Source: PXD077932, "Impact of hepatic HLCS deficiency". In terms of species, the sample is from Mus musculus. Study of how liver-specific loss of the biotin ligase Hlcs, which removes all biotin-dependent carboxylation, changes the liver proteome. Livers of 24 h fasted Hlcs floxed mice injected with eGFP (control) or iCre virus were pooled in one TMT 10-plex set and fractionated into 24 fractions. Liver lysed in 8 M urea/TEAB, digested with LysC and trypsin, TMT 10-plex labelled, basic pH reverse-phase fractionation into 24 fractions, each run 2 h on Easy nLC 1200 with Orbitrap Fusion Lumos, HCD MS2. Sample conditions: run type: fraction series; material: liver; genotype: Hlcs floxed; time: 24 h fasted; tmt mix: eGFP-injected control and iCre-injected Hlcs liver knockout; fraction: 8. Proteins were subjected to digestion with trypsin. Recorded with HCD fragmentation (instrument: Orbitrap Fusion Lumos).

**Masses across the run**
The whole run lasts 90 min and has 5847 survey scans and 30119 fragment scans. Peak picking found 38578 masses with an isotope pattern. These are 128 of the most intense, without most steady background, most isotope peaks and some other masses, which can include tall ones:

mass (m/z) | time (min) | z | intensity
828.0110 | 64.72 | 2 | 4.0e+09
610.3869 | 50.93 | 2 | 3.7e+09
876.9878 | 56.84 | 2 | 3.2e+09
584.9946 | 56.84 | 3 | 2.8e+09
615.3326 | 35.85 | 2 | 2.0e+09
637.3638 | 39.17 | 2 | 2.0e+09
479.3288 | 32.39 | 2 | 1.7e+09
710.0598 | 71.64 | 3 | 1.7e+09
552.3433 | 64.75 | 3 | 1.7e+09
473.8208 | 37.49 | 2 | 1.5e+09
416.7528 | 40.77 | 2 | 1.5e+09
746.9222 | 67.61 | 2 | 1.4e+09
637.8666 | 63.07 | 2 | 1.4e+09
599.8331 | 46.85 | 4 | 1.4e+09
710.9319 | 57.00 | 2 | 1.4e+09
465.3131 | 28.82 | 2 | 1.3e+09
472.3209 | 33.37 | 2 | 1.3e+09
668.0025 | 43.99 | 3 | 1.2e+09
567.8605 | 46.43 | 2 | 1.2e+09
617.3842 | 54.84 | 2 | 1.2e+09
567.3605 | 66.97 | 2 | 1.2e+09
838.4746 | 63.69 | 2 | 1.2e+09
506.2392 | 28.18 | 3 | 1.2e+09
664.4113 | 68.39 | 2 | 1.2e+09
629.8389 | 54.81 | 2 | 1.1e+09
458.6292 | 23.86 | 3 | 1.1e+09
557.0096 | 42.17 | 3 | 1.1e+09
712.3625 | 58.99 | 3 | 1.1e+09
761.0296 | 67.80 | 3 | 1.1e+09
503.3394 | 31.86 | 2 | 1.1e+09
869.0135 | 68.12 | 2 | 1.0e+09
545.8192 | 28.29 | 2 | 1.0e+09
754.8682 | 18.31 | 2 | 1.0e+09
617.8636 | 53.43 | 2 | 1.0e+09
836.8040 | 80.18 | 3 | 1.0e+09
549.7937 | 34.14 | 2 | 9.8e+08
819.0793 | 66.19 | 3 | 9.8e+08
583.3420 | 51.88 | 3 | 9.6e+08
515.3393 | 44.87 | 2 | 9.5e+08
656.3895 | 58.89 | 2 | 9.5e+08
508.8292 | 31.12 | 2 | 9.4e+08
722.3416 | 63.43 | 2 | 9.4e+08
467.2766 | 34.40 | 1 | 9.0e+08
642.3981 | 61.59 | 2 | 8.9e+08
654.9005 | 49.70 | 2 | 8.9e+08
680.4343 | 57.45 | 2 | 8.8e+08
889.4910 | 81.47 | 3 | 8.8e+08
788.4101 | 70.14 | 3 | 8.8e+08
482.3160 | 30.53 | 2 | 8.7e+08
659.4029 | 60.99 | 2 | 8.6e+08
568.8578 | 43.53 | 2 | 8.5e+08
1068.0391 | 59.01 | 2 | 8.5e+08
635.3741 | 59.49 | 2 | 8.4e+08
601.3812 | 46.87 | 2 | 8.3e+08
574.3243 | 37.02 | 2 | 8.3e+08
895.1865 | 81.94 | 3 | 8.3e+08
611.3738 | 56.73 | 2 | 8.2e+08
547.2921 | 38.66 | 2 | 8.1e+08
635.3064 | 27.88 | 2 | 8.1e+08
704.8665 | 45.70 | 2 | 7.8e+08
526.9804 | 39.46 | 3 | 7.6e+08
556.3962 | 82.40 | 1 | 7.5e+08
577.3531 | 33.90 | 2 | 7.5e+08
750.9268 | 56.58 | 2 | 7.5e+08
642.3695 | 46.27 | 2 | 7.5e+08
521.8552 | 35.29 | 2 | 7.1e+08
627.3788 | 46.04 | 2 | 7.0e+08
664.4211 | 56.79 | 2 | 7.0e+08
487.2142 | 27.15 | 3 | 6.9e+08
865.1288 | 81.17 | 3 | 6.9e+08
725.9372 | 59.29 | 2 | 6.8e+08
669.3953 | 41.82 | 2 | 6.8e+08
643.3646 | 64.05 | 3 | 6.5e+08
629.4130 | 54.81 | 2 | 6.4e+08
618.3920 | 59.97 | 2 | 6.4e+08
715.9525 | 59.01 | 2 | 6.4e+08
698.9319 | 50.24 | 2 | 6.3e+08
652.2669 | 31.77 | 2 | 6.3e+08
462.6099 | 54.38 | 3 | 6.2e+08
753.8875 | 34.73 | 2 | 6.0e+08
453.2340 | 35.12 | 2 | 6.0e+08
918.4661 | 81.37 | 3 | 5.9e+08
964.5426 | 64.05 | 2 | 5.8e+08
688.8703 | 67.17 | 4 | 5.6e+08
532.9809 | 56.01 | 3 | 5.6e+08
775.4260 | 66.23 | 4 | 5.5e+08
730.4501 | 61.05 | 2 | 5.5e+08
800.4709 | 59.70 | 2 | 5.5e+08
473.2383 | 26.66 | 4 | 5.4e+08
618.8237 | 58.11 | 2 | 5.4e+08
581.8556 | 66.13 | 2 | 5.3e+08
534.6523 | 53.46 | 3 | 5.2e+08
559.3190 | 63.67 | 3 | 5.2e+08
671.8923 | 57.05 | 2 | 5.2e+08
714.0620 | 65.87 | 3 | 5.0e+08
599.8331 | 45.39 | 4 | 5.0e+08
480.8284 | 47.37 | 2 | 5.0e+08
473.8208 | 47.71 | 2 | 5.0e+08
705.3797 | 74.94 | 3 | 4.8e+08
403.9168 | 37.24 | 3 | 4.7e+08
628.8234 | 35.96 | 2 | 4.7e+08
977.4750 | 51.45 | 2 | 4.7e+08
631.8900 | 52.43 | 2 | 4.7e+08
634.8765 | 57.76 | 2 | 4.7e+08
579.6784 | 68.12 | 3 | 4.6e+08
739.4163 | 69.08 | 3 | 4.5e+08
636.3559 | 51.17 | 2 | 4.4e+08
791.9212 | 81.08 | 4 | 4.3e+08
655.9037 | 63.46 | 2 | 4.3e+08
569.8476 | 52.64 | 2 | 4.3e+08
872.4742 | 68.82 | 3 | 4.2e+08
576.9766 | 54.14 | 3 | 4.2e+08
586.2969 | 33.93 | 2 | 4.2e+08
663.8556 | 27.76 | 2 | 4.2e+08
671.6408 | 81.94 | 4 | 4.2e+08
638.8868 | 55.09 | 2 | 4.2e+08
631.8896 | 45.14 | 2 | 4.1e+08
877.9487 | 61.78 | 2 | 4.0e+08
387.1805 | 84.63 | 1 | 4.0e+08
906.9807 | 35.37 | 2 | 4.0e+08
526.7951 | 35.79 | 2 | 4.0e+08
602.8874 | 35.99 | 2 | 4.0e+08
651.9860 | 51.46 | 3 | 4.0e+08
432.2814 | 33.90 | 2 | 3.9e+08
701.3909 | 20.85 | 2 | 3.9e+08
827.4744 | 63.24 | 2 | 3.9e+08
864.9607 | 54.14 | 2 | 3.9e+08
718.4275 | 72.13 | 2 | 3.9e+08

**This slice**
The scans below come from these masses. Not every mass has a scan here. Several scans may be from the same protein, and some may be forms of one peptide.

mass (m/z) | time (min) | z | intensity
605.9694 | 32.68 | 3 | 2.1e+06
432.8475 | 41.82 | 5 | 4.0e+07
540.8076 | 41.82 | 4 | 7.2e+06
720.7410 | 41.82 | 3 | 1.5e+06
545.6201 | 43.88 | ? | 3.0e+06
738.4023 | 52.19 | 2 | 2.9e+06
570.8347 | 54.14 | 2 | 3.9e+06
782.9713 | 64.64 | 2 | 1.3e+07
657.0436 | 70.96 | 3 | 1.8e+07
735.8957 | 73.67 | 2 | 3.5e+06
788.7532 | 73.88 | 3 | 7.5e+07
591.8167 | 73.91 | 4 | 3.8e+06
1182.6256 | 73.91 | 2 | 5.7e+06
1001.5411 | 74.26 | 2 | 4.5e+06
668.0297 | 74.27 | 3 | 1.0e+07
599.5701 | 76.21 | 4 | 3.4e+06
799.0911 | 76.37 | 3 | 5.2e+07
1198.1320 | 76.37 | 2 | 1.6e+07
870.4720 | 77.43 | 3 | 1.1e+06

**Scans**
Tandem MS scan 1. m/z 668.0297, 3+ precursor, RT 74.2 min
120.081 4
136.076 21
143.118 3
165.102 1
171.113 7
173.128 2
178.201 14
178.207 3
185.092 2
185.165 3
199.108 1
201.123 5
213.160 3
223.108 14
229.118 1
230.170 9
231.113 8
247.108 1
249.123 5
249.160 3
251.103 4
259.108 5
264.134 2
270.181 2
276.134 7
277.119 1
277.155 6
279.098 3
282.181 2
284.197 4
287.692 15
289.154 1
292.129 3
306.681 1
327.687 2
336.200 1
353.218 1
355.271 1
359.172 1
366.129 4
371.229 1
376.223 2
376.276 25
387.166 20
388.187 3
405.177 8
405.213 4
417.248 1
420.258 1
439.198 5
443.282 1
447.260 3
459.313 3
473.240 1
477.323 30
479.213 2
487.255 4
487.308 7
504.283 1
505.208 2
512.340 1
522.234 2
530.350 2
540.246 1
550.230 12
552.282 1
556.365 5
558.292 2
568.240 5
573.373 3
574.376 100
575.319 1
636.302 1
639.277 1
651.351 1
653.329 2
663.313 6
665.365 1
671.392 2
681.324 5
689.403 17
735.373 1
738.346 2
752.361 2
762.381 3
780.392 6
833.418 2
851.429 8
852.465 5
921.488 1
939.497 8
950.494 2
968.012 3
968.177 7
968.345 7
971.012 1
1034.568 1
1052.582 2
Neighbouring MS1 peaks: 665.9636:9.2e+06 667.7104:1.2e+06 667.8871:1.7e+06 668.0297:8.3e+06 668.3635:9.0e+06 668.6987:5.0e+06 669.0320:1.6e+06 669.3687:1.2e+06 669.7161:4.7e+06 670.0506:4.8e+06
Labelled peaks: y1 = 376.276, y2 = 477.323, y3 = 574.376, y3++ = 287.692, y4 = 689.403, y5 = 852.465, y6 = 939.497, y7 = 1052.582, b2 = 277.119, b3 = 405.177, b4 = 568.240, b5 = 681.324, b6 = 780.392, b7 = 851.429, b8 = 950.494, y2-H2O = 459.313, y3-H2O = 556.365, y4-H2O = 671.392, y4-H2O++ = 336.200, y6-H2O = 921.488, y7-H2O = 1034.568, b2-H2O = 259.108, b3-H2O = 387.166, b4-H2O = 550.230, b5-H2O = 663.313, b6-H2O = 762.381, b7-H2O = 833.418, a2 = 249.123, a4 = 540.246, a5 = 653.329, internal VA-CO = 143.118, internal VA = 171.113, internal LS-CO = 173.128, internal LV-CO = 185.165, internal PT = 199.108, internal LS = 201.123, internal LV = 213.160, internal SY-CO = 223.108, internal YL-CO = 249.160, internal SY = 251.103, internal QY-CO = 264.134, internal VAV = 270.181, internal FQ = 276.134, internal YL = 277.155, internal YD = 279.098, internal LVA = 284.197, internal QY = 292.129, internal SYD = 366.129, internal AVLS = 371.229, internal YLV = 376.223, internal QYL = 405.213, internal FQY = 439.198, internal YLVA = 447.260, internal LSYD = 479.213, internal QYLV = 504.283, internal FQYL = 552.282, Imm-F = 120.081, Imm-Y = 136.076, whole tag = 230.170
Best hit: EFQYLVAVLSYDPTK[+229.1629]
How sure: 99%

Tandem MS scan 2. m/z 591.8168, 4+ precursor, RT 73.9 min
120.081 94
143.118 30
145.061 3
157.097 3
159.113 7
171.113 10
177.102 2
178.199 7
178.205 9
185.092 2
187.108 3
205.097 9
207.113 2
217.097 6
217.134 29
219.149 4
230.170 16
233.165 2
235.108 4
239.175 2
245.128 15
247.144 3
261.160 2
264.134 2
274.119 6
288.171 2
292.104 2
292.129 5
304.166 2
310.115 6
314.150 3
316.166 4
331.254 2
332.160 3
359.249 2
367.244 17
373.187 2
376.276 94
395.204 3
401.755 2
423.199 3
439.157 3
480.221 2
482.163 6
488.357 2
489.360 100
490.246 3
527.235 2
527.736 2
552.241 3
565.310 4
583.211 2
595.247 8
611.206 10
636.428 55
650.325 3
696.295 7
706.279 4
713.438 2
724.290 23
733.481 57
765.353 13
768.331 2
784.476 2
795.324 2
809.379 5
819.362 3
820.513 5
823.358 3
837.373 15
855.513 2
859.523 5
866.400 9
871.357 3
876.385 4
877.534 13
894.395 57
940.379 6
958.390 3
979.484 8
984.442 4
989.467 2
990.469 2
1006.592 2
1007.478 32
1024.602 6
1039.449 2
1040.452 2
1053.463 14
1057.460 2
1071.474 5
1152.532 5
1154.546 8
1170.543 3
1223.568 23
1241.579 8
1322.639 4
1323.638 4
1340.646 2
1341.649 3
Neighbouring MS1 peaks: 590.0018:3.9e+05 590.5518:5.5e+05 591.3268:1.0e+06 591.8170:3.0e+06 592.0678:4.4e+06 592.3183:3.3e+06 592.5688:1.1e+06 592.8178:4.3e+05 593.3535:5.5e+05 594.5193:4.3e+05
Labelled peaks: y1 = 376.276, y2 = 489.360, y3 = 636.428, y4 = 733.481, y4++ = 367.244, y5 = 820.513, y6 = 877.534, y7 = 1024.602, b2 = 171.113, b7 = 650.325, b8 = 765.353, b9 = 894.395, b10 = 1007.478, b11 = 1154.546, b12 = 1241.579, b13 = 1340.646, y1-NH3 = 359.249, y5-H2O++ = 401.755, y6-H2O = 859.523, y7-H2O = 1006.592, b9-H2O = 876.385, b10-H2O = 989.467, b12-H2O = 1223.568, b13-H2O = 1322.639, a2 = 143.118, a9 = 866.400, a10 = 979.484, internal GS = 145.061, internal SP-CO = 157.097, internal SV-CO = 159.113, internal FG-CO = 177.102, internal SP = 185.092, internal SV = 187.108, internal FG = 205.097, internal FS-CO = 207.113, internal FS-H2O = 217.097, internal PF-CO = 217.134, internal VF-CO = 219.149, internal IF-CO = 233.165, internal FS = 235.108, internal PF = 245.128, internal VF = 247.144, internal IF = 261.160, internal FGS-H2O = 274.119, internal FGS = 292.129, internal VFG = 304.166, internal GDH = 310.115, internal SPF-H2O = 314.150, internal SPF = 332.160, internal IGDH = 423.199, internal HGDE = 439.157, Imm-F = 120.081, whole tag = 230.170, b10-H2O iso1 = 990.469, b13-H2O iso1 = 1323.638, b13 iso1 = 1341.649
Best hit: AVIGDHGDEIFSVFGSPFLK[+229.1629]
How sure: 99%

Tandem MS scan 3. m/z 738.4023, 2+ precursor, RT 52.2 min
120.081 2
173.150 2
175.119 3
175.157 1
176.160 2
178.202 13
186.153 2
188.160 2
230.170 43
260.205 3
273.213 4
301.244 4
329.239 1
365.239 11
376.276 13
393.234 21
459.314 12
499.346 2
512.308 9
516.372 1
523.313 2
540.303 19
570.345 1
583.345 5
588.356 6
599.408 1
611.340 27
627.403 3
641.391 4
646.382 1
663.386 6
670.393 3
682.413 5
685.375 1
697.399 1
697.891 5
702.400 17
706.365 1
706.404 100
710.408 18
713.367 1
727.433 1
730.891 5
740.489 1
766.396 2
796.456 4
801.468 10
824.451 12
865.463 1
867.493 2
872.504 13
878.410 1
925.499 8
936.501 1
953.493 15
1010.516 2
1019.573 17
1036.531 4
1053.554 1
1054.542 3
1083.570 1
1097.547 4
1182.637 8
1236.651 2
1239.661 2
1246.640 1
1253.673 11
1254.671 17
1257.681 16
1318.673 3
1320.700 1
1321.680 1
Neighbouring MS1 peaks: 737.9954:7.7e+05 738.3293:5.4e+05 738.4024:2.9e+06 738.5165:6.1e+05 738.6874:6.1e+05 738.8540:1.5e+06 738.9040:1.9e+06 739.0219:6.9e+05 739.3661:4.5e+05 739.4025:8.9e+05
Labelled peaks: y1 = 376.276, y2 = 523.313, y4 = 766.396, y5 = 865.463, y6 = 936.501, y7 = 1083.570, b1 = 393.234, b2 = 540.303, b3 = 611.340, b4 = 710.408, b5 = 824.451, b6 = 953.493, y2-CH4SO = 459.314, y3-CH4SO = 588.356, y4-CH4SO = 702.400, y5-CH4SO = 801.468, y6-CH4SO = 872.504, y7-CH4SO = 1019.573, b7-CH4SO = 1036.531, a1 = 365.239, a2 = 512.308, a3 = 583.345, a4 = 682.413, a5 = 796.456, a6 = 925.499, prec-CH4SO++ = 706.404, Imm-F = 120.081, whole tag = 230.170
Best hit: [+229.1629]-YFAVNEM[+15.9949]K[+229.1629]
How sure: 99%

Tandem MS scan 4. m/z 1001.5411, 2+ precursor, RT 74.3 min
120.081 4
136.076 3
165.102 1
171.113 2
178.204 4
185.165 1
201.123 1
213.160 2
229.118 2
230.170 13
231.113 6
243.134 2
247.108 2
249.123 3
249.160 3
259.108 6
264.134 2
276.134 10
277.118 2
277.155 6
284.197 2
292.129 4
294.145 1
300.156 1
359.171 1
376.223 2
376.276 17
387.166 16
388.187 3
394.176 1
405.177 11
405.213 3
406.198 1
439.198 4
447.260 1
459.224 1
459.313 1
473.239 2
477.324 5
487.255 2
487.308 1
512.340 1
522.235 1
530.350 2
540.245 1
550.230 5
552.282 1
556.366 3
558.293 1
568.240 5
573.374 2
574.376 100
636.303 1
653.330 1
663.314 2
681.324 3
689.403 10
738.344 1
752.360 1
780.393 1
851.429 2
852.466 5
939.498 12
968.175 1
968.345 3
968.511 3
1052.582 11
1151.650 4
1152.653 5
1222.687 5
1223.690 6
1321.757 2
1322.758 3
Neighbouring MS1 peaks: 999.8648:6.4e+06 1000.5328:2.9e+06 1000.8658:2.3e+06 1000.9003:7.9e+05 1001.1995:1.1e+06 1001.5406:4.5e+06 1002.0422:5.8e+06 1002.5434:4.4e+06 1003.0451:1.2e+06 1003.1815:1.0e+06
The same neutral mass as scan 1, in a different charge state and at about the same time. The peaks in common include scan 1's b7, y1, y2, y3, y4, y5, y6 and y7.
Labelled peaks: y1 = 376.276, y2 = 477.324, y3 = 574.376, y4 = 689.403, y5 = 852.466, y6 = 939.498, y7 = 1052.582, y8 = 1151.650, y9 = 1222.687, y10 = 1321.757, b2 = 277.118, b3 = 405.177, b4 = 568.240, b5 = 681.324, b6 = 780.393, b7 = 851.429, y2-H2O = 459.313, y3-H2O = 556.366, b2-H2O = 259.108, b3-H2O = 387.166, b4-H2O = 550.230, b5-H2O = 663.314, a2 = 249.123, a4 = 540.245, a5 = 653.330, internal VA = 171.113, internal LV-CO = 185.165, internal LS = 201.123, internal LV = 213.160, internal YL-CO = 249.160, internal QY-CO = 264.134, internal FQ = 276.134, internal YL = 277.155, internal LVA = 284.197, internal QY = 292.129, internal YLV = 376.223, internal QYL = 405.213, internal FQY = 439.198, internal YLVA = 447.260, internal FQYL = 552.282, Imm-F = 120.081, Imm-Y = 136.076, whole tag = 230.170, y8 iso1 = 1152.653, y9 iso1 = 1223.690
Best hit: EFQYLVAVLSYDPTK[+229.1629]
How sure: 99%

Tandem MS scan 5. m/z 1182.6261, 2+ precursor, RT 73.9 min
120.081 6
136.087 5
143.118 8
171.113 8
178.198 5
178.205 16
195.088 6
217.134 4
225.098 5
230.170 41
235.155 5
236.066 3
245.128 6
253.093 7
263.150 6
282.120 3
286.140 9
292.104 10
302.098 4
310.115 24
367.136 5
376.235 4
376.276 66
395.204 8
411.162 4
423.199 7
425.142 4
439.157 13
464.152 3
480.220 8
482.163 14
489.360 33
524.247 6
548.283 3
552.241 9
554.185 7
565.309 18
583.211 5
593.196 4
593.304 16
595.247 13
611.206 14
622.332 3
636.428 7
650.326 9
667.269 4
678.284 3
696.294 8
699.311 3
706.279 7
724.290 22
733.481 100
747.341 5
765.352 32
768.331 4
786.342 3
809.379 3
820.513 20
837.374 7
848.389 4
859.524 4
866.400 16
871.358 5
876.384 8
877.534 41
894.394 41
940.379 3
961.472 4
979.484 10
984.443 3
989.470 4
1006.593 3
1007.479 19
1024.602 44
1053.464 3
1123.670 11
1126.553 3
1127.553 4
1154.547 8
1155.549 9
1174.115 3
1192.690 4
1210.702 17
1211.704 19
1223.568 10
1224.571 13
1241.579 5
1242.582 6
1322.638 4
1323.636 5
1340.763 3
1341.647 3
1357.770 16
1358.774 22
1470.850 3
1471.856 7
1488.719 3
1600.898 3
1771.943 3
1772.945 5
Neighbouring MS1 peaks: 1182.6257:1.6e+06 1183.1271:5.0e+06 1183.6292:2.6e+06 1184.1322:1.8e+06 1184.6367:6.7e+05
The same neutral mass as scan 2, at another charge and at about the same time. Shared peaks include that scan's b12, y1, y2, y3, y4, y5, y6 and y7.
Labelled peaks: y1 = 376.276, y2 = 489.360, y3 = 636.428, y4 = 733.481, y5 = 820.513, y6 = 877.534, y7 = 1024.602, y8 = 1123.670, y9 = 1210.702, y10 = 1357.770, y11 = 1470.850, y14 = 1771.943, b2 = 171.113, b6 = 593.304, b7 = 650.326, b8 = 765.352, b9 = 894.394, b10 = 1007.479, b11 = 1154.547, b12 = 1241.579, y6-H2O = 859.524, y7-H2O = 1006.593, y9-H2O = 1192.690, b8-H2O = 747.341, b9-H2O = 876.384, b10-H2O = 989.470, b12-H2O = 1223.568, b13-H2O = 1322.638, a2 = 143.118, a6 = 565.309, a7 = 622.332, a9 = 866.400, a10 = 979.484, a11 = 1126.553, prec-NH3++ = 1174.115, internal HG = 195.088, internal PF-CO = 217.134, internal DH-CO = 225.098, internal PF = 245.128, internal DH = 253.093, internal IGD = 286.140, internal GDE = 302.098, internal GDH = 310.115, internal GDHG = 367.136, internal IGDH = 423.199, internal DHGD = 425.142, internal HGDE = 439.157, Imm-F = 120.081, whole tag = 230.170, a11 iso1 = 1127.553, b11 iso1 = 1155.549, y9 iso1 = 1211.704, b12-H2O iso1 = 1224.571, b12 iso1 = 1242.582, b13-H2O iso1 = 1323.636, y10 iso1 = 1358.774, y14 iso1 = 1772.945
Best hit: AVIGDHGDEIFSVFGSPFLK[+229.1629]
How sure: 99%

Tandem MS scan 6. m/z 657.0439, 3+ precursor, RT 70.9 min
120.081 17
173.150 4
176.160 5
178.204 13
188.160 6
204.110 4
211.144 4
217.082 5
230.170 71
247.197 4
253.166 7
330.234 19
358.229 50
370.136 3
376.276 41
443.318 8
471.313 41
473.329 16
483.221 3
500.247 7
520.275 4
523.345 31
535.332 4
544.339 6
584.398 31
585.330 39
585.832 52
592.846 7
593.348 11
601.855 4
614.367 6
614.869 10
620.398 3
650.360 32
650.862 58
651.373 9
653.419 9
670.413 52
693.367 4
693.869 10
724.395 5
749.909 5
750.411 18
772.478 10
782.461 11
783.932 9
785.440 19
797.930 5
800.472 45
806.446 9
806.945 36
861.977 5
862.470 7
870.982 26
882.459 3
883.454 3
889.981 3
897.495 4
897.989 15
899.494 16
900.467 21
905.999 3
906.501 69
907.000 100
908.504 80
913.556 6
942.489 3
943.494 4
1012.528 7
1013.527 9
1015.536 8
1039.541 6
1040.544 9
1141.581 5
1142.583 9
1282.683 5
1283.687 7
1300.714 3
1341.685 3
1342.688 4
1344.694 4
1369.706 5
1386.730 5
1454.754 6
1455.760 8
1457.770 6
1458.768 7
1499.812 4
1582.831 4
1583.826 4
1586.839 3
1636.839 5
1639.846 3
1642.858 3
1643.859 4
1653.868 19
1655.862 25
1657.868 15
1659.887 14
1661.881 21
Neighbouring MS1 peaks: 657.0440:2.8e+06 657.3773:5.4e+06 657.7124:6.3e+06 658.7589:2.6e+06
Labelled peaks: y1 = 376.276, y2 = 523.345, y3 = 670.413, y4 = 785.440, y5 = 900.467, y7++ = 585.330, y9++ = 693.367, y10++ = 749.909, y11++ = 806.446, b1 = 358.229, b2 = 471.313, b3 = 584.398, b5 = 800.472, b6 = 913.556, b7++ = 535.332, b8++ = 592.846, b9++ = 650.360, y5-H2O = 882.459, y6-NH3 = 1039.541, y6-NH3++ = 520.275, b4-H2O = 653.419, b5-H2O = 782.461, b9-NH3 = 1282.683, a1 = 330.234, a2 = 443.318, a5 = 772.478, prec-NH3+++ = 651.373, internal LRDD = 500.247, Imm-F = 120.081, whole tag = 230.170, y7++ iso1 = 585.832, b9-NH3 iso1 = 1283.687
Best hit: [+229.1629]-QIISELRDDFFK[+229.1629]
How sure: 99%

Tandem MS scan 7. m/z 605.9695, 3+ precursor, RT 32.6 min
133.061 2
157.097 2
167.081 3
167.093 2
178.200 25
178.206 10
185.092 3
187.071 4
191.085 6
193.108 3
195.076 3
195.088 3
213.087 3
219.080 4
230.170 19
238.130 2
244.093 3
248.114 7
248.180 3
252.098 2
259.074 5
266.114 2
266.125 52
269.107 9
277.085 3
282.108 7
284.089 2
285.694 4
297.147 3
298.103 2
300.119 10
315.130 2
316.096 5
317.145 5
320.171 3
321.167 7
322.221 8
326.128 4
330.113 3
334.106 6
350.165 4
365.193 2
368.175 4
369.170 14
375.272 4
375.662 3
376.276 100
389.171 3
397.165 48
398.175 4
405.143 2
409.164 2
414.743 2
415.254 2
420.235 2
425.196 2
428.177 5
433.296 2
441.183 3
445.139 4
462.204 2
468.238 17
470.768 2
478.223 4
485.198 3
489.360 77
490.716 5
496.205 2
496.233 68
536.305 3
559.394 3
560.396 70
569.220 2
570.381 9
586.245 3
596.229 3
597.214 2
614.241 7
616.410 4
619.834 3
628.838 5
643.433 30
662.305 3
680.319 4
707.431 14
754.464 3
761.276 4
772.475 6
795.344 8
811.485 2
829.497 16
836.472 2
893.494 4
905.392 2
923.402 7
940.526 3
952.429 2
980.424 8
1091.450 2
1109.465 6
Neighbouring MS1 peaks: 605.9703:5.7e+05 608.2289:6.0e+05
Labelled peaks: y1 = 376.276, y2 = 489.360, y3 = 560.396, y4 = 707.431, y5 = 836.472, y6 = 893.494, b3 = 266.125, b4 = 397.165, b5 = 496.233, b6++ = 297.147, b7 = 680.319, b8 = 795.344, b8++ = 398.175, b9 = 923.402, b9++ = 462.204, b10 = 980.424, b10++ = 490.716, b11 = 1109.465, y4-CH4SO = 643.433, y5-CH4SO = 772.475, y6-CH4SO = 829.497, b3-H2O = 248.114, b5-H2O = 478.223, b7-H2O = 662.305, b8-H2O++ = 389.171, b9-H2O = 905.392, b11-H2O = 1091.450, a3 = 238.130, a4 = 369.170, a5 = 468.238, a10 = 952.429, internal PS-CO = 157.097, internal PS-H2O = 167.081, internal GH-CO = 167.093, internal PS = 185.092, internal GE = 187.071, internal M[+15.9949]A-CO = 191.085, internal GH = 195.088, internal M[+15.9949]A = 219.080, internal DQ = 244.093, internal EM[+15.9949]-H2O = 259.074, internal HM = 269.107, internal EM[+15.9949] = 277.085, internal PSD-H2O = 282.108, internal PSD = 300.119, internal QGE = 315.130, internal GEM[+15.9949]-H2O = 316.096, internal GHM = 326.128, internal GEM[+15.9949] = 334.106, internal HMV = 368.175, internal GEM[+15.9949]A = 405.143, internal GHMV = 425.196, internal PSDQ = 428.177, internal PSDQG = 485.198, internal PSDQGE = 614.241, whole tag = 230.170
Best hit: AGHMVPSDQGEM[+15.9949]ALK[+229.1629]
How sure: 99%

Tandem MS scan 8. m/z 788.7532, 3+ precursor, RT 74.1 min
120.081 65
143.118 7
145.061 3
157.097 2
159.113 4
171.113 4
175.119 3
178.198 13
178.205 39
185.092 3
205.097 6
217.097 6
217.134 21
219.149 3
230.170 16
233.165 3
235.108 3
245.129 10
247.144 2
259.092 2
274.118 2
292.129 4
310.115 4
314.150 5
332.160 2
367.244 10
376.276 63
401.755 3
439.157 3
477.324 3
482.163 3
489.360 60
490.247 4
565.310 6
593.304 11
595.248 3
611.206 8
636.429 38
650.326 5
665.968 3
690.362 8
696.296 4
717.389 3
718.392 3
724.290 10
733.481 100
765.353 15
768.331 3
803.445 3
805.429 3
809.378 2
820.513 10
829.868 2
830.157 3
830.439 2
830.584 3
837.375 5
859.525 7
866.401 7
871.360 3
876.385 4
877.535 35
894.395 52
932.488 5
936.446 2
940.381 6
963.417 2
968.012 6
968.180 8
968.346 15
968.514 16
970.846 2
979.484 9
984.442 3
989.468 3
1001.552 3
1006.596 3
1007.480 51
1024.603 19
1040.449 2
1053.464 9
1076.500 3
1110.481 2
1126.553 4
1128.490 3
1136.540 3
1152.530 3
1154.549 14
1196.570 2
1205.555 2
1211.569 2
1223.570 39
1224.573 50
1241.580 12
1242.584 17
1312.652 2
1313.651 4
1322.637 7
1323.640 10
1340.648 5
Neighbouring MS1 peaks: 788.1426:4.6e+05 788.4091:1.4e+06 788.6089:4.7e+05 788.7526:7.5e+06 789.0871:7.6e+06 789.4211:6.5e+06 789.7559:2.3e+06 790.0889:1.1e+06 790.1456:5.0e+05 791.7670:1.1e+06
Same neutral mass as scan 5, at another charge and at about the same time. The peaks in common include that scan's b12, y1, y2, y3, y4, y5, y6 and y7.
Labelled peaks: y1 = 376.276, y2 = 489.360, y3 = 636.429, y4 = 733.481, y4++ = 367.244, y5 = 820.513, y6 = 877.535, y7 = 1024.603, b2 = 171.113, b6 = 593.304, b7 = 650.326, b8 = 765.353, b9 = 894.395, b10 = 1007.480, b11 = 1154.549, b12 = 1241.580, b13 = 1340.648, y5-H2O++ = 401.755, y6-H2O = 859.525, y7-H2O = 1006.596, b9-H2O = 876.385, b10-H2O = 989.468, b11-H2O = 1136.540, b12-H2O = 1223.570, b13-H2O = 1322.637, a2 = 143.118, a6 = 565.310, a9 = 866.401, a10 = 979.484, a11 = 1126.553, a13 = 1312.652, internal GS = 145.061, internal SP-CO = 157.097, internal SP = 185.092, internal FG = 205.097, internal FS-H2O = 217.097, internal PF-CO = 217.134, internal VF-CO = 219.149, internal FS = 235.108, internal PF = 245.129, internal VF = 247.144, internal FGS-H2O = 274.118, internal FGS = 292.129, internal GDH = 310.115, internal SPF-H2O = 314.150, internal SPF = 332.160, internal HGDE = 439.157, Imm-F = 120.081, whole tag = 230.170, b12-H2O iso1 = 1224.573, b12 iso1 = 1242.584, b13-H2O iso1 = 1323.640
Best hit: AVIGDHGDEIFSVFGSPFLK[+229.1629]
How sure: 99%

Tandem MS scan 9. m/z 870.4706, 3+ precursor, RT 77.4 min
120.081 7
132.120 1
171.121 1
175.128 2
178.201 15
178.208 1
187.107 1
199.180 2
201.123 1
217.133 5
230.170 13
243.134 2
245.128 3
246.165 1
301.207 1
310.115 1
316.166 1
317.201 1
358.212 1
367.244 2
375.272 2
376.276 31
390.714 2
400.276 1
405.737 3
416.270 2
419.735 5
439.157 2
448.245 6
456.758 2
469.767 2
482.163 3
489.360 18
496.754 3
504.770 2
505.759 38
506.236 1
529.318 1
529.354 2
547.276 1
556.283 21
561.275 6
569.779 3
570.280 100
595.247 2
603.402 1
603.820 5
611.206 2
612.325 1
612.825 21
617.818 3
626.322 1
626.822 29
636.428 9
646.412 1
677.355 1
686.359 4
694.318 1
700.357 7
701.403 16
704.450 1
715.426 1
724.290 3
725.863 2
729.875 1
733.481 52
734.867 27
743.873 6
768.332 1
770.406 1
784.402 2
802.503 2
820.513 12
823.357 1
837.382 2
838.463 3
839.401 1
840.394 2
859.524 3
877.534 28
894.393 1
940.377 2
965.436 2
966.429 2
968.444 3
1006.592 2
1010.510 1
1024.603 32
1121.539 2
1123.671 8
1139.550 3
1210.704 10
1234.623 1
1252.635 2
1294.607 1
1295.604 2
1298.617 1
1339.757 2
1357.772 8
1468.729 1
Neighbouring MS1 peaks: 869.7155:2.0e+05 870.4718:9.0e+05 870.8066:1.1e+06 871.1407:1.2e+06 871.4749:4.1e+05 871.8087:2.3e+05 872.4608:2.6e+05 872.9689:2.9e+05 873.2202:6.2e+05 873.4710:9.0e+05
Labelled peaks: no assignments
Best hit: unassigned

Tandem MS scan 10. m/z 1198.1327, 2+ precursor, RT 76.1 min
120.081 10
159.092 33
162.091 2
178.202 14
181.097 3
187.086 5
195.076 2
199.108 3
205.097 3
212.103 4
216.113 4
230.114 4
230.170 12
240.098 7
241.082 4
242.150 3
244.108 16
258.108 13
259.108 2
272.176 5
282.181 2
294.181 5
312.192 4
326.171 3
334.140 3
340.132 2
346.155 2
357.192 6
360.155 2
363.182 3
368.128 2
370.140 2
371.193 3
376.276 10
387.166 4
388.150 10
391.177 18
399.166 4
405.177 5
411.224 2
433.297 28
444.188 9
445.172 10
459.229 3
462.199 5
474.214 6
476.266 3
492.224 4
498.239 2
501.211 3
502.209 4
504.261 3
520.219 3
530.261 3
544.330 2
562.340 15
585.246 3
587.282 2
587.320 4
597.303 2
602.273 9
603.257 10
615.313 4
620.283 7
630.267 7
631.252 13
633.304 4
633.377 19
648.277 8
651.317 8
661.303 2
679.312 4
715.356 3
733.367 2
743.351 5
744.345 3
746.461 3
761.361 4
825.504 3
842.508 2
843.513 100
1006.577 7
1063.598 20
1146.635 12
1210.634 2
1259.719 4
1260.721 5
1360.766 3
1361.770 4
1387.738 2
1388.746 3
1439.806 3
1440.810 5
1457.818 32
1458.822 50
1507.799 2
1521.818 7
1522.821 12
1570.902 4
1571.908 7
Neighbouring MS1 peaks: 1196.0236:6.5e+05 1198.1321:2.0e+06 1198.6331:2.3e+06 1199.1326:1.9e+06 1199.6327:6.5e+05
Labelled peaks: y1 = 376.276, y2 = 433.297, y3 = 562.340, y4 = 633.377, y5 = 746.461, y6 = 843.513, y7 = 1006.577, y8 = 1063.598, y9 = 1210.634, y12 = 1521.818, b2 = 258.108, b3 = 405.177, b4 = 462.199, b5 = 648.277, b6 = 761.361, y3-H2O = 544.330, y6-H2O = 825.504, y9-CH4SO = 1146.635, y9-NH3++ = 597.303, y10-CH4SO = 1259.719, y11-CH4SO = 1360.766, y12-CH4SO = 1457.818, y13-CH4SO = 1570.902, b2-H2O = 240.098, b2-NH3 = 241.082, b3-H2O = 387.166, b3-NH3 = 388.150, b4-H2O = 444.188, b4-NH3 = 445.172, b5-H2O = 630.267, b5-NH3 = 631.252, b6-H2O = 743.351, a2 = 230.114, a5 = 620.283, a6 = 733.367, internal PT-H2O = 181.097, internal PT = 199.108, internal FG = 205.097, internal GW-CO = 216.113, internal GW = 244.108, internal PLA = 282.181, internal IPT-H2O = 294.181, internal IPT = 312.192, internal EFG = 334.140, internal GWI = 357.192, internal M[+15.9949]GY = 368.128, internal LAEG = 371.193, internal FGW = 391.177, internal PLAE = 411.224, internal PTLM[+15.9949] = 459.229, internal FGWI = 504.261, internal EFGW = 520.219, internal PTLM[+15.9949]GY = 679.312, Imm-F = 120.081, Imm-W = 159.092, whole tag = 230.170, y10-CH4SO iso1 = 1260.721, y11-CH4SO iso1 = 1361.770, y12-CH4SO iso1 = 1458.822, y12 iso1 = 1522.821, y13-CH4SO iso1 = 1571.908
Best hit: QEFGWIIPTLM[+15.9949]GYPLAEGK[+229.1629]
How sure: 99%

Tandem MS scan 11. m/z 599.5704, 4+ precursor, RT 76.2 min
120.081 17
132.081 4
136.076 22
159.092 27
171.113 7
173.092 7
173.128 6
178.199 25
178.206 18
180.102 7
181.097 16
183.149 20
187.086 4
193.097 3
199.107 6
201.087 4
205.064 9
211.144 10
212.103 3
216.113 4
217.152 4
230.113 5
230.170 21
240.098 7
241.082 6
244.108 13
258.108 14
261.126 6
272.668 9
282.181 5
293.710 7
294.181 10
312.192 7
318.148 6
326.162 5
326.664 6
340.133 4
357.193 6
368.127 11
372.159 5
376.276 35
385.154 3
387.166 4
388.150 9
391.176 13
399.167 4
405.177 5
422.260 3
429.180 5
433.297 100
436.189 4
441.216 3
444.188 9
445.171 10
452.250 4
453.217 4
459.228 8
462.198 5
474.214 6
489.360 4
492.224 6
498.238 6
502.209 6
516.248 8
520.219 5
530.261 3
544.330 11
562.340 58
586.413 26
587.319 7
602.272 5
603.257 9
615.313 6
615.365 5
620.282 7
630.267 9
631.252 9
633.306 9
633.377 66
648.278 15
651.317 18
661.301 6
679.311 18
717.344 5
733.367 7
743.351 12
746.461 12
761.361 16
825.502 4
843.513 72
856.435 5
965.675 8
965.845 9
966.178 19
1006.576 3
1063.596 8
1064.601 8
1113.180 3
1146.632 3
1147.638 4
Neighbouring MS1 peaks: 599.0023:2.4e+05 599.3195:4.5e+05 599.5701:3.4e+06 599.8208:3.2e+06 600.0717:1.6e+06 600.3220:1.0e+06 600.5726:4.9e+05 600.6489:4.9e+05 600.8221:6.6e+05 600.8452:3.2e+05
The same neutral mass as scan 10, in a different charge state and at about the same time. The peaks in common include scan 10's y1, y2, y3, y4, y5, y6, y7 and y8.
Labelled peaks: y1 = 376.276, y2 = 433.297, y2++ = 217.152, y3 = 562.340, y4 = 633.377, y5 = 746.461, y6 = 843.513, y6++ = 422.260, y7 = 1006.576, y8 = 1063.596, b2 = 258.108, b3 = 405.177, b4 = 462.198, b5 = 648.278, b6 = 761.361, y3-H2O = 544.330, y3-H2O++ = 272.668, y4-H2O = 615.365, y6-H2O = 825.502, y9-CH4SO = 1146.632, b2-H2O = 240.098, b2-NH3 = 241.082, b3-H2O = 387.166, b3-NH3 = 388.150, b4-H2O = 444.188, b4-NH3 = 445.171, b5-H2O = 630.267, b5-NH3 = 631.252, b6-H2O = 743.351, b7-H2O = 856.435, a2 = 230.113, a5 = 620.282, a6 = 733.367, internal PT-CO = 171.113, internal AE-CO = 173.092, internal PT-H2O = 181.097, internal IP-CO = 183.149, internal PT = 199.107, internal AE = 201.087, internal M[+15.9949]G = 205.064, internal IP = 211.144, internal GW-CO = 216.113, internal GW = 244.108, internal LM[+15.9949] = 261.126, internal PLA = 282.181, internal IPT-H2O = 294.181, internal IPT = 312.192, internal LM[+15.9949]G = 318.148, internal GWI = 357.193, internal M[+15.9949]GY = 368.127, internal FGW = 391.176, internal PTLM[+15.9949] = 459.228, internal PTLM[+15.9949]G = 516.248, internal EFGW = 520.219, internal PTLM[+15.9949]GY = 679.311, Imm-F = 120.081, Imm-Y = 136.076, Imm-W = 159.092, whole tag = 230.170, y8 iso1 = 1064.601, y9-CH4SO iso1 = 1147.638
Best hit: QEFGWIIPTLM[+15.9949]GYPLAEGK[+229.1629]
How sure: 95%
Other candidates: QEFGWIIP[+15.9949]TLMGYPLAEGK[+229.1629] 5%
Positional isomers that this scan does not fully resolve.

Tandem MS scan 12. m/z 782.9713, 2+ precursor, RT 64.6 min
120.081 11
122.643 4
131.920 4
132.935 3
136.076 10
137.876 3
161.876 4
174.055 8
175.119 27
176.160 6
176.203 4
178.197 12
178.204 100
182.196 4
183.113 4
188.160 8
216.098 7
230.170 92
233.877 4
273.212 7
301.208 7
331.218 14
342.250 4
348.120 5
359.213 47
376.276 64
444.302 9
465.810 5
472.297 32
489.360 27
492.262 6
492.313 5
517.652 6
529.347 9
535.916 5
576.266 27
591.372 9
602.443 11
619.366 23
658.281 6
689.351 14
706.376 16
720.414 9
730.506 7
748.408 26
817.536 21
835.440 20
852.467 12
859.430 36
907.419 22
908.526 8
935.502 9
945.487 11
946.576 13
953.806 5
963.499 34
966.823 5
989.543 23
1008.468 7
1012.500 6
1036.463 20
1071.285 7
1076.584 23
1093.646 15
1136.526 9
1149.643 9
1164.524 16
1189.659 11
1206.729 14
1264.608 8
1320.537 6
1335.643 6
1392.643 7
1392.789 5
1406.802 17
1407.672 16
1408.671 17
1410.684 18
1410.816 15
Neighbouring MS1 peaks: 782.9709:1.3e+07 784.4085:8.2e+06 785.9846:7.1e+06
Labelled peaks: y1 = 376.276, y2 = 489.360, y3 = 602.443, y4 = 730.506, y5 = 817.536, y6 = 946.576, y7 = 1093.646, y8 = 1206.729, b1 = 359.213, b2 = 472.297, b3 = 619.366, b4 = 748.408, b5 = 835.440, b6 = 963.499, b7 = 1076.584, b8 = 1189.659, b6-H2O = 945.487, a1 = 331.218, a2 = 444.302, a3 = 591.372, a4 = 720.414, a6 = 935.502, Imm-F = 120.081, whole tag = 230.170
Best hit: [+229.1629]-ELFESQLLK[+229.1629]
How sure: 99%

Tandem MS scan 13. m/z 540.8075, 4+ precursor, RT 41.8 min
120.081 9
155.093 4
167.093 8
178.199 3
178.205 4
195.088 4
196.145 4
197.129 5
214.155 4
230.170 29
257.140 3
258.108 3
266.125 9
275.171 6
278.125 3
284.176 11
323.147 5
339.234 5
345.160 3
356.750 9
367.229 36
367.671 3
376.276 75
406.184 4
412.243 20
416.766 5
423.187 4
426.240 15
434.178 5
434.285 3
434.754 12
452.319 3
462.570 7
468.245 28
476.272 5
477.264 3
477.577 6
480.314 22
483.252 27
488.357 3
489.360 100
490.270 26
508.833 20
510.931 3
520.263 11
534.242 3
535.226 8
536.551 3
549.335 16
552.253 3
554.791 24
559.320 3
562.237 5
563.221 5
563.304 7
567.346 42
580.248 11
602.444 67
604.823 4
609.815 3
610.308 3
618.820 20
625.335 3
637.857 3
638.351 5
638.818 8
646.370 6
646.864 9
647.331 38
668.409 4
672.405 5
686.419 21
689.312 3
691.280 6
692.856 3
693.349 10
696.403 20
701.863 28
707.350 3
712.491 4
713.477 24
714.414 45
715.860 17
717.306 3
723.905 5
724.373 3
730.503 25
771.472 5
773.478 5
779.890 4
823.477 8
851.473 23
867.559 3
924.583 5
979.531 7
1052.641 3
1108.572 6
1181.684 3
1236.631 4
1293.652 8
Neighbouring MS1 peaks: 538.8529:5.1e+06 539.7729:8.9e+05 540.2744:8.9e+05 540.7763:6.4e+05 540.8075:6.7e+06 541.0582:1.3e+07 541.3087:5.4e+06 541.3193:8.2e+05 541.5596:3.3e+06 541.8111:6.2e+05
Labelled peaks: y1 = 376.276, y2 = 489.360, y3 = 602.444, y4 = 730.503, y5 = 867.559, y5++ = 434.285, y6 = 924.583, y7 = 1052.641, y8 = 1181.684, y10++ = 723.905, b1 = 367.229, b2 = 480.314, b3 = 567.346, b3++ = 284.176, b4 = 714.414, b5 = 851.473, b5++ = 426.240, b6 = 979.531, b6++ = 490.270, b7 = 1108.572, b7++ = 554.791, b8 = 1236.631, b8++ = 618.820, b9 = 1293.652, b9++ = 647.331, b10++ = 715.860, b10+++ = 477.577, b11++ = 779.890, b11+++ = 520.263, y4-H2O = 712.491, y4-NH3 = 713.477, y9-H2O++ = 646.370, y9-NH3++ = 646.864, b3-H2O = 549.335, b3-H2O++ = 275.171, b4-H2O = 696.403, b8-H2O++ = 609.815, b8-NH3++ = 610.308, b9-NH3++ = 638.818, b10-NH3++ = 707.350, a1 = 339.234, a2 = 452.319, a4 = 686.419, a5 = 823.477, prec-NH3++++ = 536.551, internal GH-CO = 167.093, internal GH = 195.088, internal QE = 258.108, internal HQ = 266.125, internal QGH = 323.147, Imm-F = 120.081, whole tag = 230.170
Best hit: [+229.1629]-HISFHQEQGHQLLK[+229.1629]
How sure: 99%

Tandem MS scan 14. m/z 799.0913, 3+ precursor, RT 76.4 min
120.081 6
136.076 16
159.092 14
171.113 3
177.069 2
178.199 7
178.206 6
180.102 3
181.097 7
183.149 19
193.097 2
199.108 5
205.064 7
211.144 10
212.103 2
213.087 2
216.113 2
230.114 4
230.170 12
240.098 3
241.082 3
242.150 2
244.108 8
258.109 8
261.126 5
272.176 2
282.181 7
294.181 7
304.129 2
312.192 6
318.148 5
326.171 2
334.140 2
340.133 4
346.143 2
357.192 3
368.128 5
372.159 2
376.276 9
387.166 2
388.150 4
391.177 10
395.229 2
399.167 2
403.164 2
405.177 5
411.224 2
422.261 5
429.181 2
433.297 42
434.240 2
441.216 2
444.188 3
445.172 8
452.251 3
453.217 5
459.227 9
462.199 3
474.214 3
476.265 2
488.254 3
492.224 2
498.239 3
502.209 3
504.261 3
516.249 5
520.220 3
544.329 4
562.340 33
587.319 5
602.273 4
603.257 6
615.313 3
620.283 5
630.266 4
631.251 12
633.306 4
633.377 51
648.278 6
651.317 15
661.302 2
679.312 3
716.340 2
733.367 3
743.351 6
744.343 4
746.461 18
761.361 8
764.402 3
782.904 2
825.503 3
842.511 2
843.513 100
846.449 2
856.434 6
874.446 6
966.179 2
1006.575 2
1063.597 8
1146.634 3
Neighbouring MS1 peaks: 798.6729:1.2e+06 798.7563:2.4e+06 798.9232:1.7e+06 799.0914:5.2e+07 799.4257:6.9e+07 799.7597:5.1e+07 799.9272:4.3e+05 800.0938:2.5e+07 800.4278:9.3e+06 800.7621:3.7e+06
The same neutral mass as scan 11, in a different charge state and at about the same time. Recurring here: scan 11's y2, y3, y4, y5, y6, y6++, y7 and y8.
Labelled peaks: y1 = 376.276, y2 = 433.297, y3 = 562.340, y4 = 633.377, y5 = 746.461, y6 = 843.513, y6++ = 422.261, y7 = 1006.575, y8 = 1063.597, b2 = 258.109, b3 = 405.177, b4 = 462.199, b5 = 648.278, b6 = 761.361, b7 = 874.446, y3-H2O = 544.329, y6-H2O = 825.503, y9-CH4SO = 1146.634, b2-H2O = 240.098, b2-NH3 = 241.082, b3-H2O = 387.166, b3-NH3 = 388.150, b4-H2O = 444.188, b4-NH3 = 445.172, b5-H2O = 630.266, b5-NH3 = 631.251, b6-H2O = 743.351, b7-H2O = 856.434, a2 = 230.114, a5 = 620.283, a6 = 733.367, a7 = 846.449, internal PT-CO = 171.113, internal M[+15.9949]G-CO = 177.069, internal PT-H2O = 181.097, internal IP-CO = 183.149, internal PT = 199.108, internal M[+15.9949]G = 205.064, internal IP = 211.144, internal GW-CO = 216.113, internal GW = 244.108, internal LM[+15.9949] = 261.126, internal PLA = 282.181, internal IPT-H2O = 294.181, internal IPT = 312.192, internal LM[+15.9949]G = 318.148, internal EFG = 334.140, internal GWI = 357.192, internal M[+15.9949]GY = 368.128, internal FGW = 391.177, internal PLAE = 411.224, internal PTLM[+15.9949] = 459.227, internal FGWI = 504.261, internal PTLM[+15.9949]G = 516.249, internal EFGW = 520.220, internal PTLM[+15.9949]GY = 679.312, Imm-F = 120.081, Imm-Y = 136.076, Imm-W = 159.092, whole tag = 230.170
Best hit: QEFGWIIPTLM[+15.9949]GYPLAEGK[+229.1629]
How sure: 95%

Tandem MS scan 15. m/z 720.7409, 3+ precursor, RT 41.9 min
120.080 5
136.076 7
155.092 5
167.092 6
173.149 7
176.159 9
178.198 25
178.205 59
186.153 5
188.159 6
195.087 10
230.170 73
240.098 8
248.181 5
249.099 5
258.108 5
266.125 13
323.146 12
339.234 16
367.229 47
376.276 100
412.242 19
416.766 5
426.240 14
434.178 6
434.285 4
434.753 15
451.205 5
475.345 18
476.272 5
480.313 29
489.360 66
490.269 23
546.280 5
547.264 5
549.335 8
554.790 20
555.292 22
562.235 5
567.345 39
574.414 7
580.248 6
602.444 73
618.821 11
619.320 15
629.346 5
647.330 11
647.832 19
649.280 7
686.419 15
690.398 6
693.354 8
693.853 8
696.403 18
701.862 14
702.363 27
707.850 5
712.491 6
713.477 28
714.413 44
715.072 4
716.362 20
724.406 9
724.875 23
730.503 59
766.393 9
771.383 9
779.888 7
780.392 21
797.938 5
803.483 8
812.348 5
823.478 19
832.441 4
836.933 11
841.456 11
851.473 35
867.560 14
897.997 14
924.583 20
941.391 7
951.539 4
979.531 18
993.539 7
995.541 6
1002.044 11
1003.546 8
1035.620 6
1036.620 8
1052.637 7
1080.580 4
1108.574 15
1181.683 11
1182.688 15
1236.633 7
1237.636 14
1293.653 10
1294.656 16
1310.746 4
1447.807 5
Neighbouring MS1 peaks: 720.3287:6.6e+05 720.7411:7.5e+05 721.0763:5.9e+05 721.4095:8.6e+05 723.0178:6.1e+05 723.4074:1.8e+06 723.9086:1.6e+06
The same neutral mass as scan 13, at another charge and at about the same time. Recurring here: that scan's y2, y3, y4, y5, y5++, y6, y7 and y8.
Labelled peaks: y1 = 376.276, y2 = 489.360, y3 = 602.444, y4 = 730.503, y5 = 867.560, y5++ = 434.285, y6 = 924.583, y7 = 1052.637, y8 = 1181.683, b1 = 367.229, b2 = 480.313, b3 = 567.345, b4 = 714.413, b5 = 851.473, b5++ = 426.240, b6 = 979.531, b6++ = 490.269, b7 = 1108.574, b7++ = 554.790, b8 = 1236.633, b8++ = 618.821, b9 = 1293.653, b9++ = 647.330, b11++ = 779.888, y4-H2O = 712.491, y4-NH3 = 713.477, y7-NH3 = 1035.620, y12-NH3++ = 832.441, b3-H2O = 549.335, b4-H2O = 696.403, b7-NH3++ = 546.280, b11-NH3++ = 771.383, a1 = 339.234, a4 = 686.419, a5 = 823.478, a6 = 951.539, a7 = 1080.580, prec-NH3+++ = 715.072, internal GH-CO = 167.092, internal GH = 195.087, internal QE-H2O = 240.098, internal QE = 258.108, internal HQ = 266.125, internal QGH = 323.146, internal QGHQ = 451.205, Imm-F = 120.080, whole tag = 230.170, b7++ iso1 = 555.292, b8++ iso1 = 619.320, y8 iso1 = 1182.688
Best hit: [+229.1629]-HISFHQEQGHQLLK[+229.1629]
How sure: 99%

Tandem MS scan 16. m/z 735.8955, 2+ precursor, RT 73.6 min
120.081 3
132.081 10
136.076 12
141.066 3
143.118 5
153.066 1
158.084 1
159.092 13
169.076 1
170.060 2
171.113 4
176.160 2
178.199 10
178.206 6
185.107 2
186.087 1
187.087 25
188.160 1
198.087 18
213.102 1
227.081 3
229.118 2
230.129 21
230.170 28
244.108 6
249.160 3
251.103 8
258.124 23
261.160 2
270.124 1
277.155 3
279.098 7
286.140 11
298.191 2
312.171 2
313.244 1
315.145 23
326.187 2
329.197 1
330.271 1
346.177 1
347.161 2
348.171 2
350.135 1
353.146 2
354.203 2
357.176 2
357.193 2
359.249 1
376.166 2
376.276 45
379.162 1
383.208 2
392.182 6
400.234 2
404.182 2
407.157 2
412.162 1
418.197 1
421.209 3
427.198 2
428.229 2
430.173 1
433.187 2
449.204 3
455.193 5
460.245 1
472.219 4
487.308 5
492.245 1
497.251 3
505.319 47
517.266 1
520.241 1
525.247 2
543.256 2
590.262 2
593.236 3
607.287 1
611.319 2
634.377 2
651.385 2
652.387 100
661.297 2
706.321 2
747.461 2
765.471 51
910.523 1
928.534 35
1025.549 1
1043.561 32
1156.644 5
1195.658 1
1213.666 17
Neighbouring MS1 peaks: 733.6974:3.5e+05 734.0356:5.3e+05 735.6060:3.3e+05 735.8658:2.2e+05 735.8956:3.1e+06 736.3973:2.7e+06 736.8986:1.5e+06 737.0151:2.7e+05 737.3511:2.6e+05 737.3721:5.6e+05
Labelled peaks: y1 = 376.276, y2 = 505.319, y3 = 652.387, y4 = 765.471, y5 = 928.534, y6 = 1043.561, y7 = 1156.644, y8 = 1213.666, b2 = 258.124, b3 = 315.145, b4 = 428.229, b5 = 543.256, b6 = 706.321, y1-NH3 = 359.249, y2-H2O = 487.308, y3-H2O = 634.377, y4-H2O = 747.461, y5-H2O = 910.523, y6-H2O = 1025.549, y8-H2O = 1195.658, b5-H2O = 525.247, a2 = 230.129, a4 = 400.234, internal GL-CO = 143.118, internal GL = 171.113, internal LD = 229.118, internal WG = 244.108, internal YL-CO = 249.160, internal DY-CO = 251.103, internal LF = 261.160, internal YL = 277.155, internal DY = 279.098, internal GLD = 286.140, internal WGL = 357.193, internal LDY = 392.182, internal GLDY = 449.204, internal WGLD = 472.219, Imm-F = 120.081, Imm-Y = 136.076, Imm-W = 159.092, whole tag = 230.170
Best hit: AWGLDYLFEK[+229.1629]
How sure: 99%

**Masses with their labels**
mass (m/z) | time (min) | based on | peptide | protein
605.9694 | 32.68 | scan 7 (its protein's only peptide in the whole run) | AGHMVPSDQGEM[+15.9949]ALK[+229.1629] | Scpep1 (rests on one peptide)
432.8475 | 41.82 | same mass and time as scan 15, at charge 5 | [+229.1629]-HISFHQEQGHQLLK[+229.1629] | Tpmt
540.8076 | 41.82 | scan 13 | [+229.1629]-HISFHQEQGHQLLK[+229.1629] | Tpmt
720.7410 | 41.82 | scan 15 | [+229.1629]-HISFHQEQGHQLLK[+229.1629] | Tpmt
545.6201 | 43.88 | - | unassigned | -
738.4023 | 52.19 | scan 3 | [+229.1629]-YFAVNEM[+15.9949]K[+229.1629] | Cyp7b1
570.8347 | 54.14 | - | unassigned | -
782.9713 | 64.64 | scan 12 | [+229.1629]-ELFESQLLK[+229.1629] | Cyp7b1
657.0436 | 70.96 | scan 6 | [+229.1629]-QIISELRDDFFK[+229.1629] | Cyp7b1
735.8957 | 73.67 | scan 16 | AWGLDYLFEK[+229.1629] | Tpmt
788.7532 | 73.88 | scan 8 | AVIGDHGDEIFSVFGSPFLK[+229.1629] | Ces1d
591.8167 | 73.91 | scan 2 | AVIGDHGDEIFSVFGSPFLK[+229.1629] | Ces1d
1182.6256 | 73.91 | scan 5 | AVIGDHGDEIFSVFGSPFLK[+229.1629] | Ces1d
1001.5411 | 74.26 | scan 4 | EFQYLVAVLSYDPTK[+229.1629] | Tpmt
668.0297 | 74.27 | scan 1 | EFQYLVAVLSYDPTK[+229.1629] | Tpmt
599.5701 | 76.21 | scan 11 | QEFGWIIPTLM[+15.9949]GYPLAEGK[+229.1629] (site uncertain) | Ces1d
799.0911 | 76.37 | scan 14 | QEFGWIIPTLM[+15.9949]GYPLAEGK[+229.1629] | Ces1d
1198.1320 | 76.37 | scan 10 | QEFGWIIPTLM[+15.9949]GYPLAEGK[+229.1629] | Ces1d
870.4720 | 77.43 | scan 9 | unassigned | -

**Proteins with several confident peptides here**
- Scans 1, 4, 13, 15 and 16: 3 peptides of Thiopurine S-methyltransferase (Tpmt, O55060). These scans cover residues 32-45, 172-186 and 224-233 of its 240 residues.
- Scans 2, 5, 8, 10, 11 and 14: 2 peptides of Carboxylesterase 1D (Ces1d, Q8VCT4). These scans cover residues 352-370 and 461-480 of its 565 residues.
- Scans 3, 6 and 12: 3 peptides of Cytochrome P450 7B1 (Cyp7b1, Q60991). These scans cover residues 161-169, 205-216 and 451-458 of its 507 residues.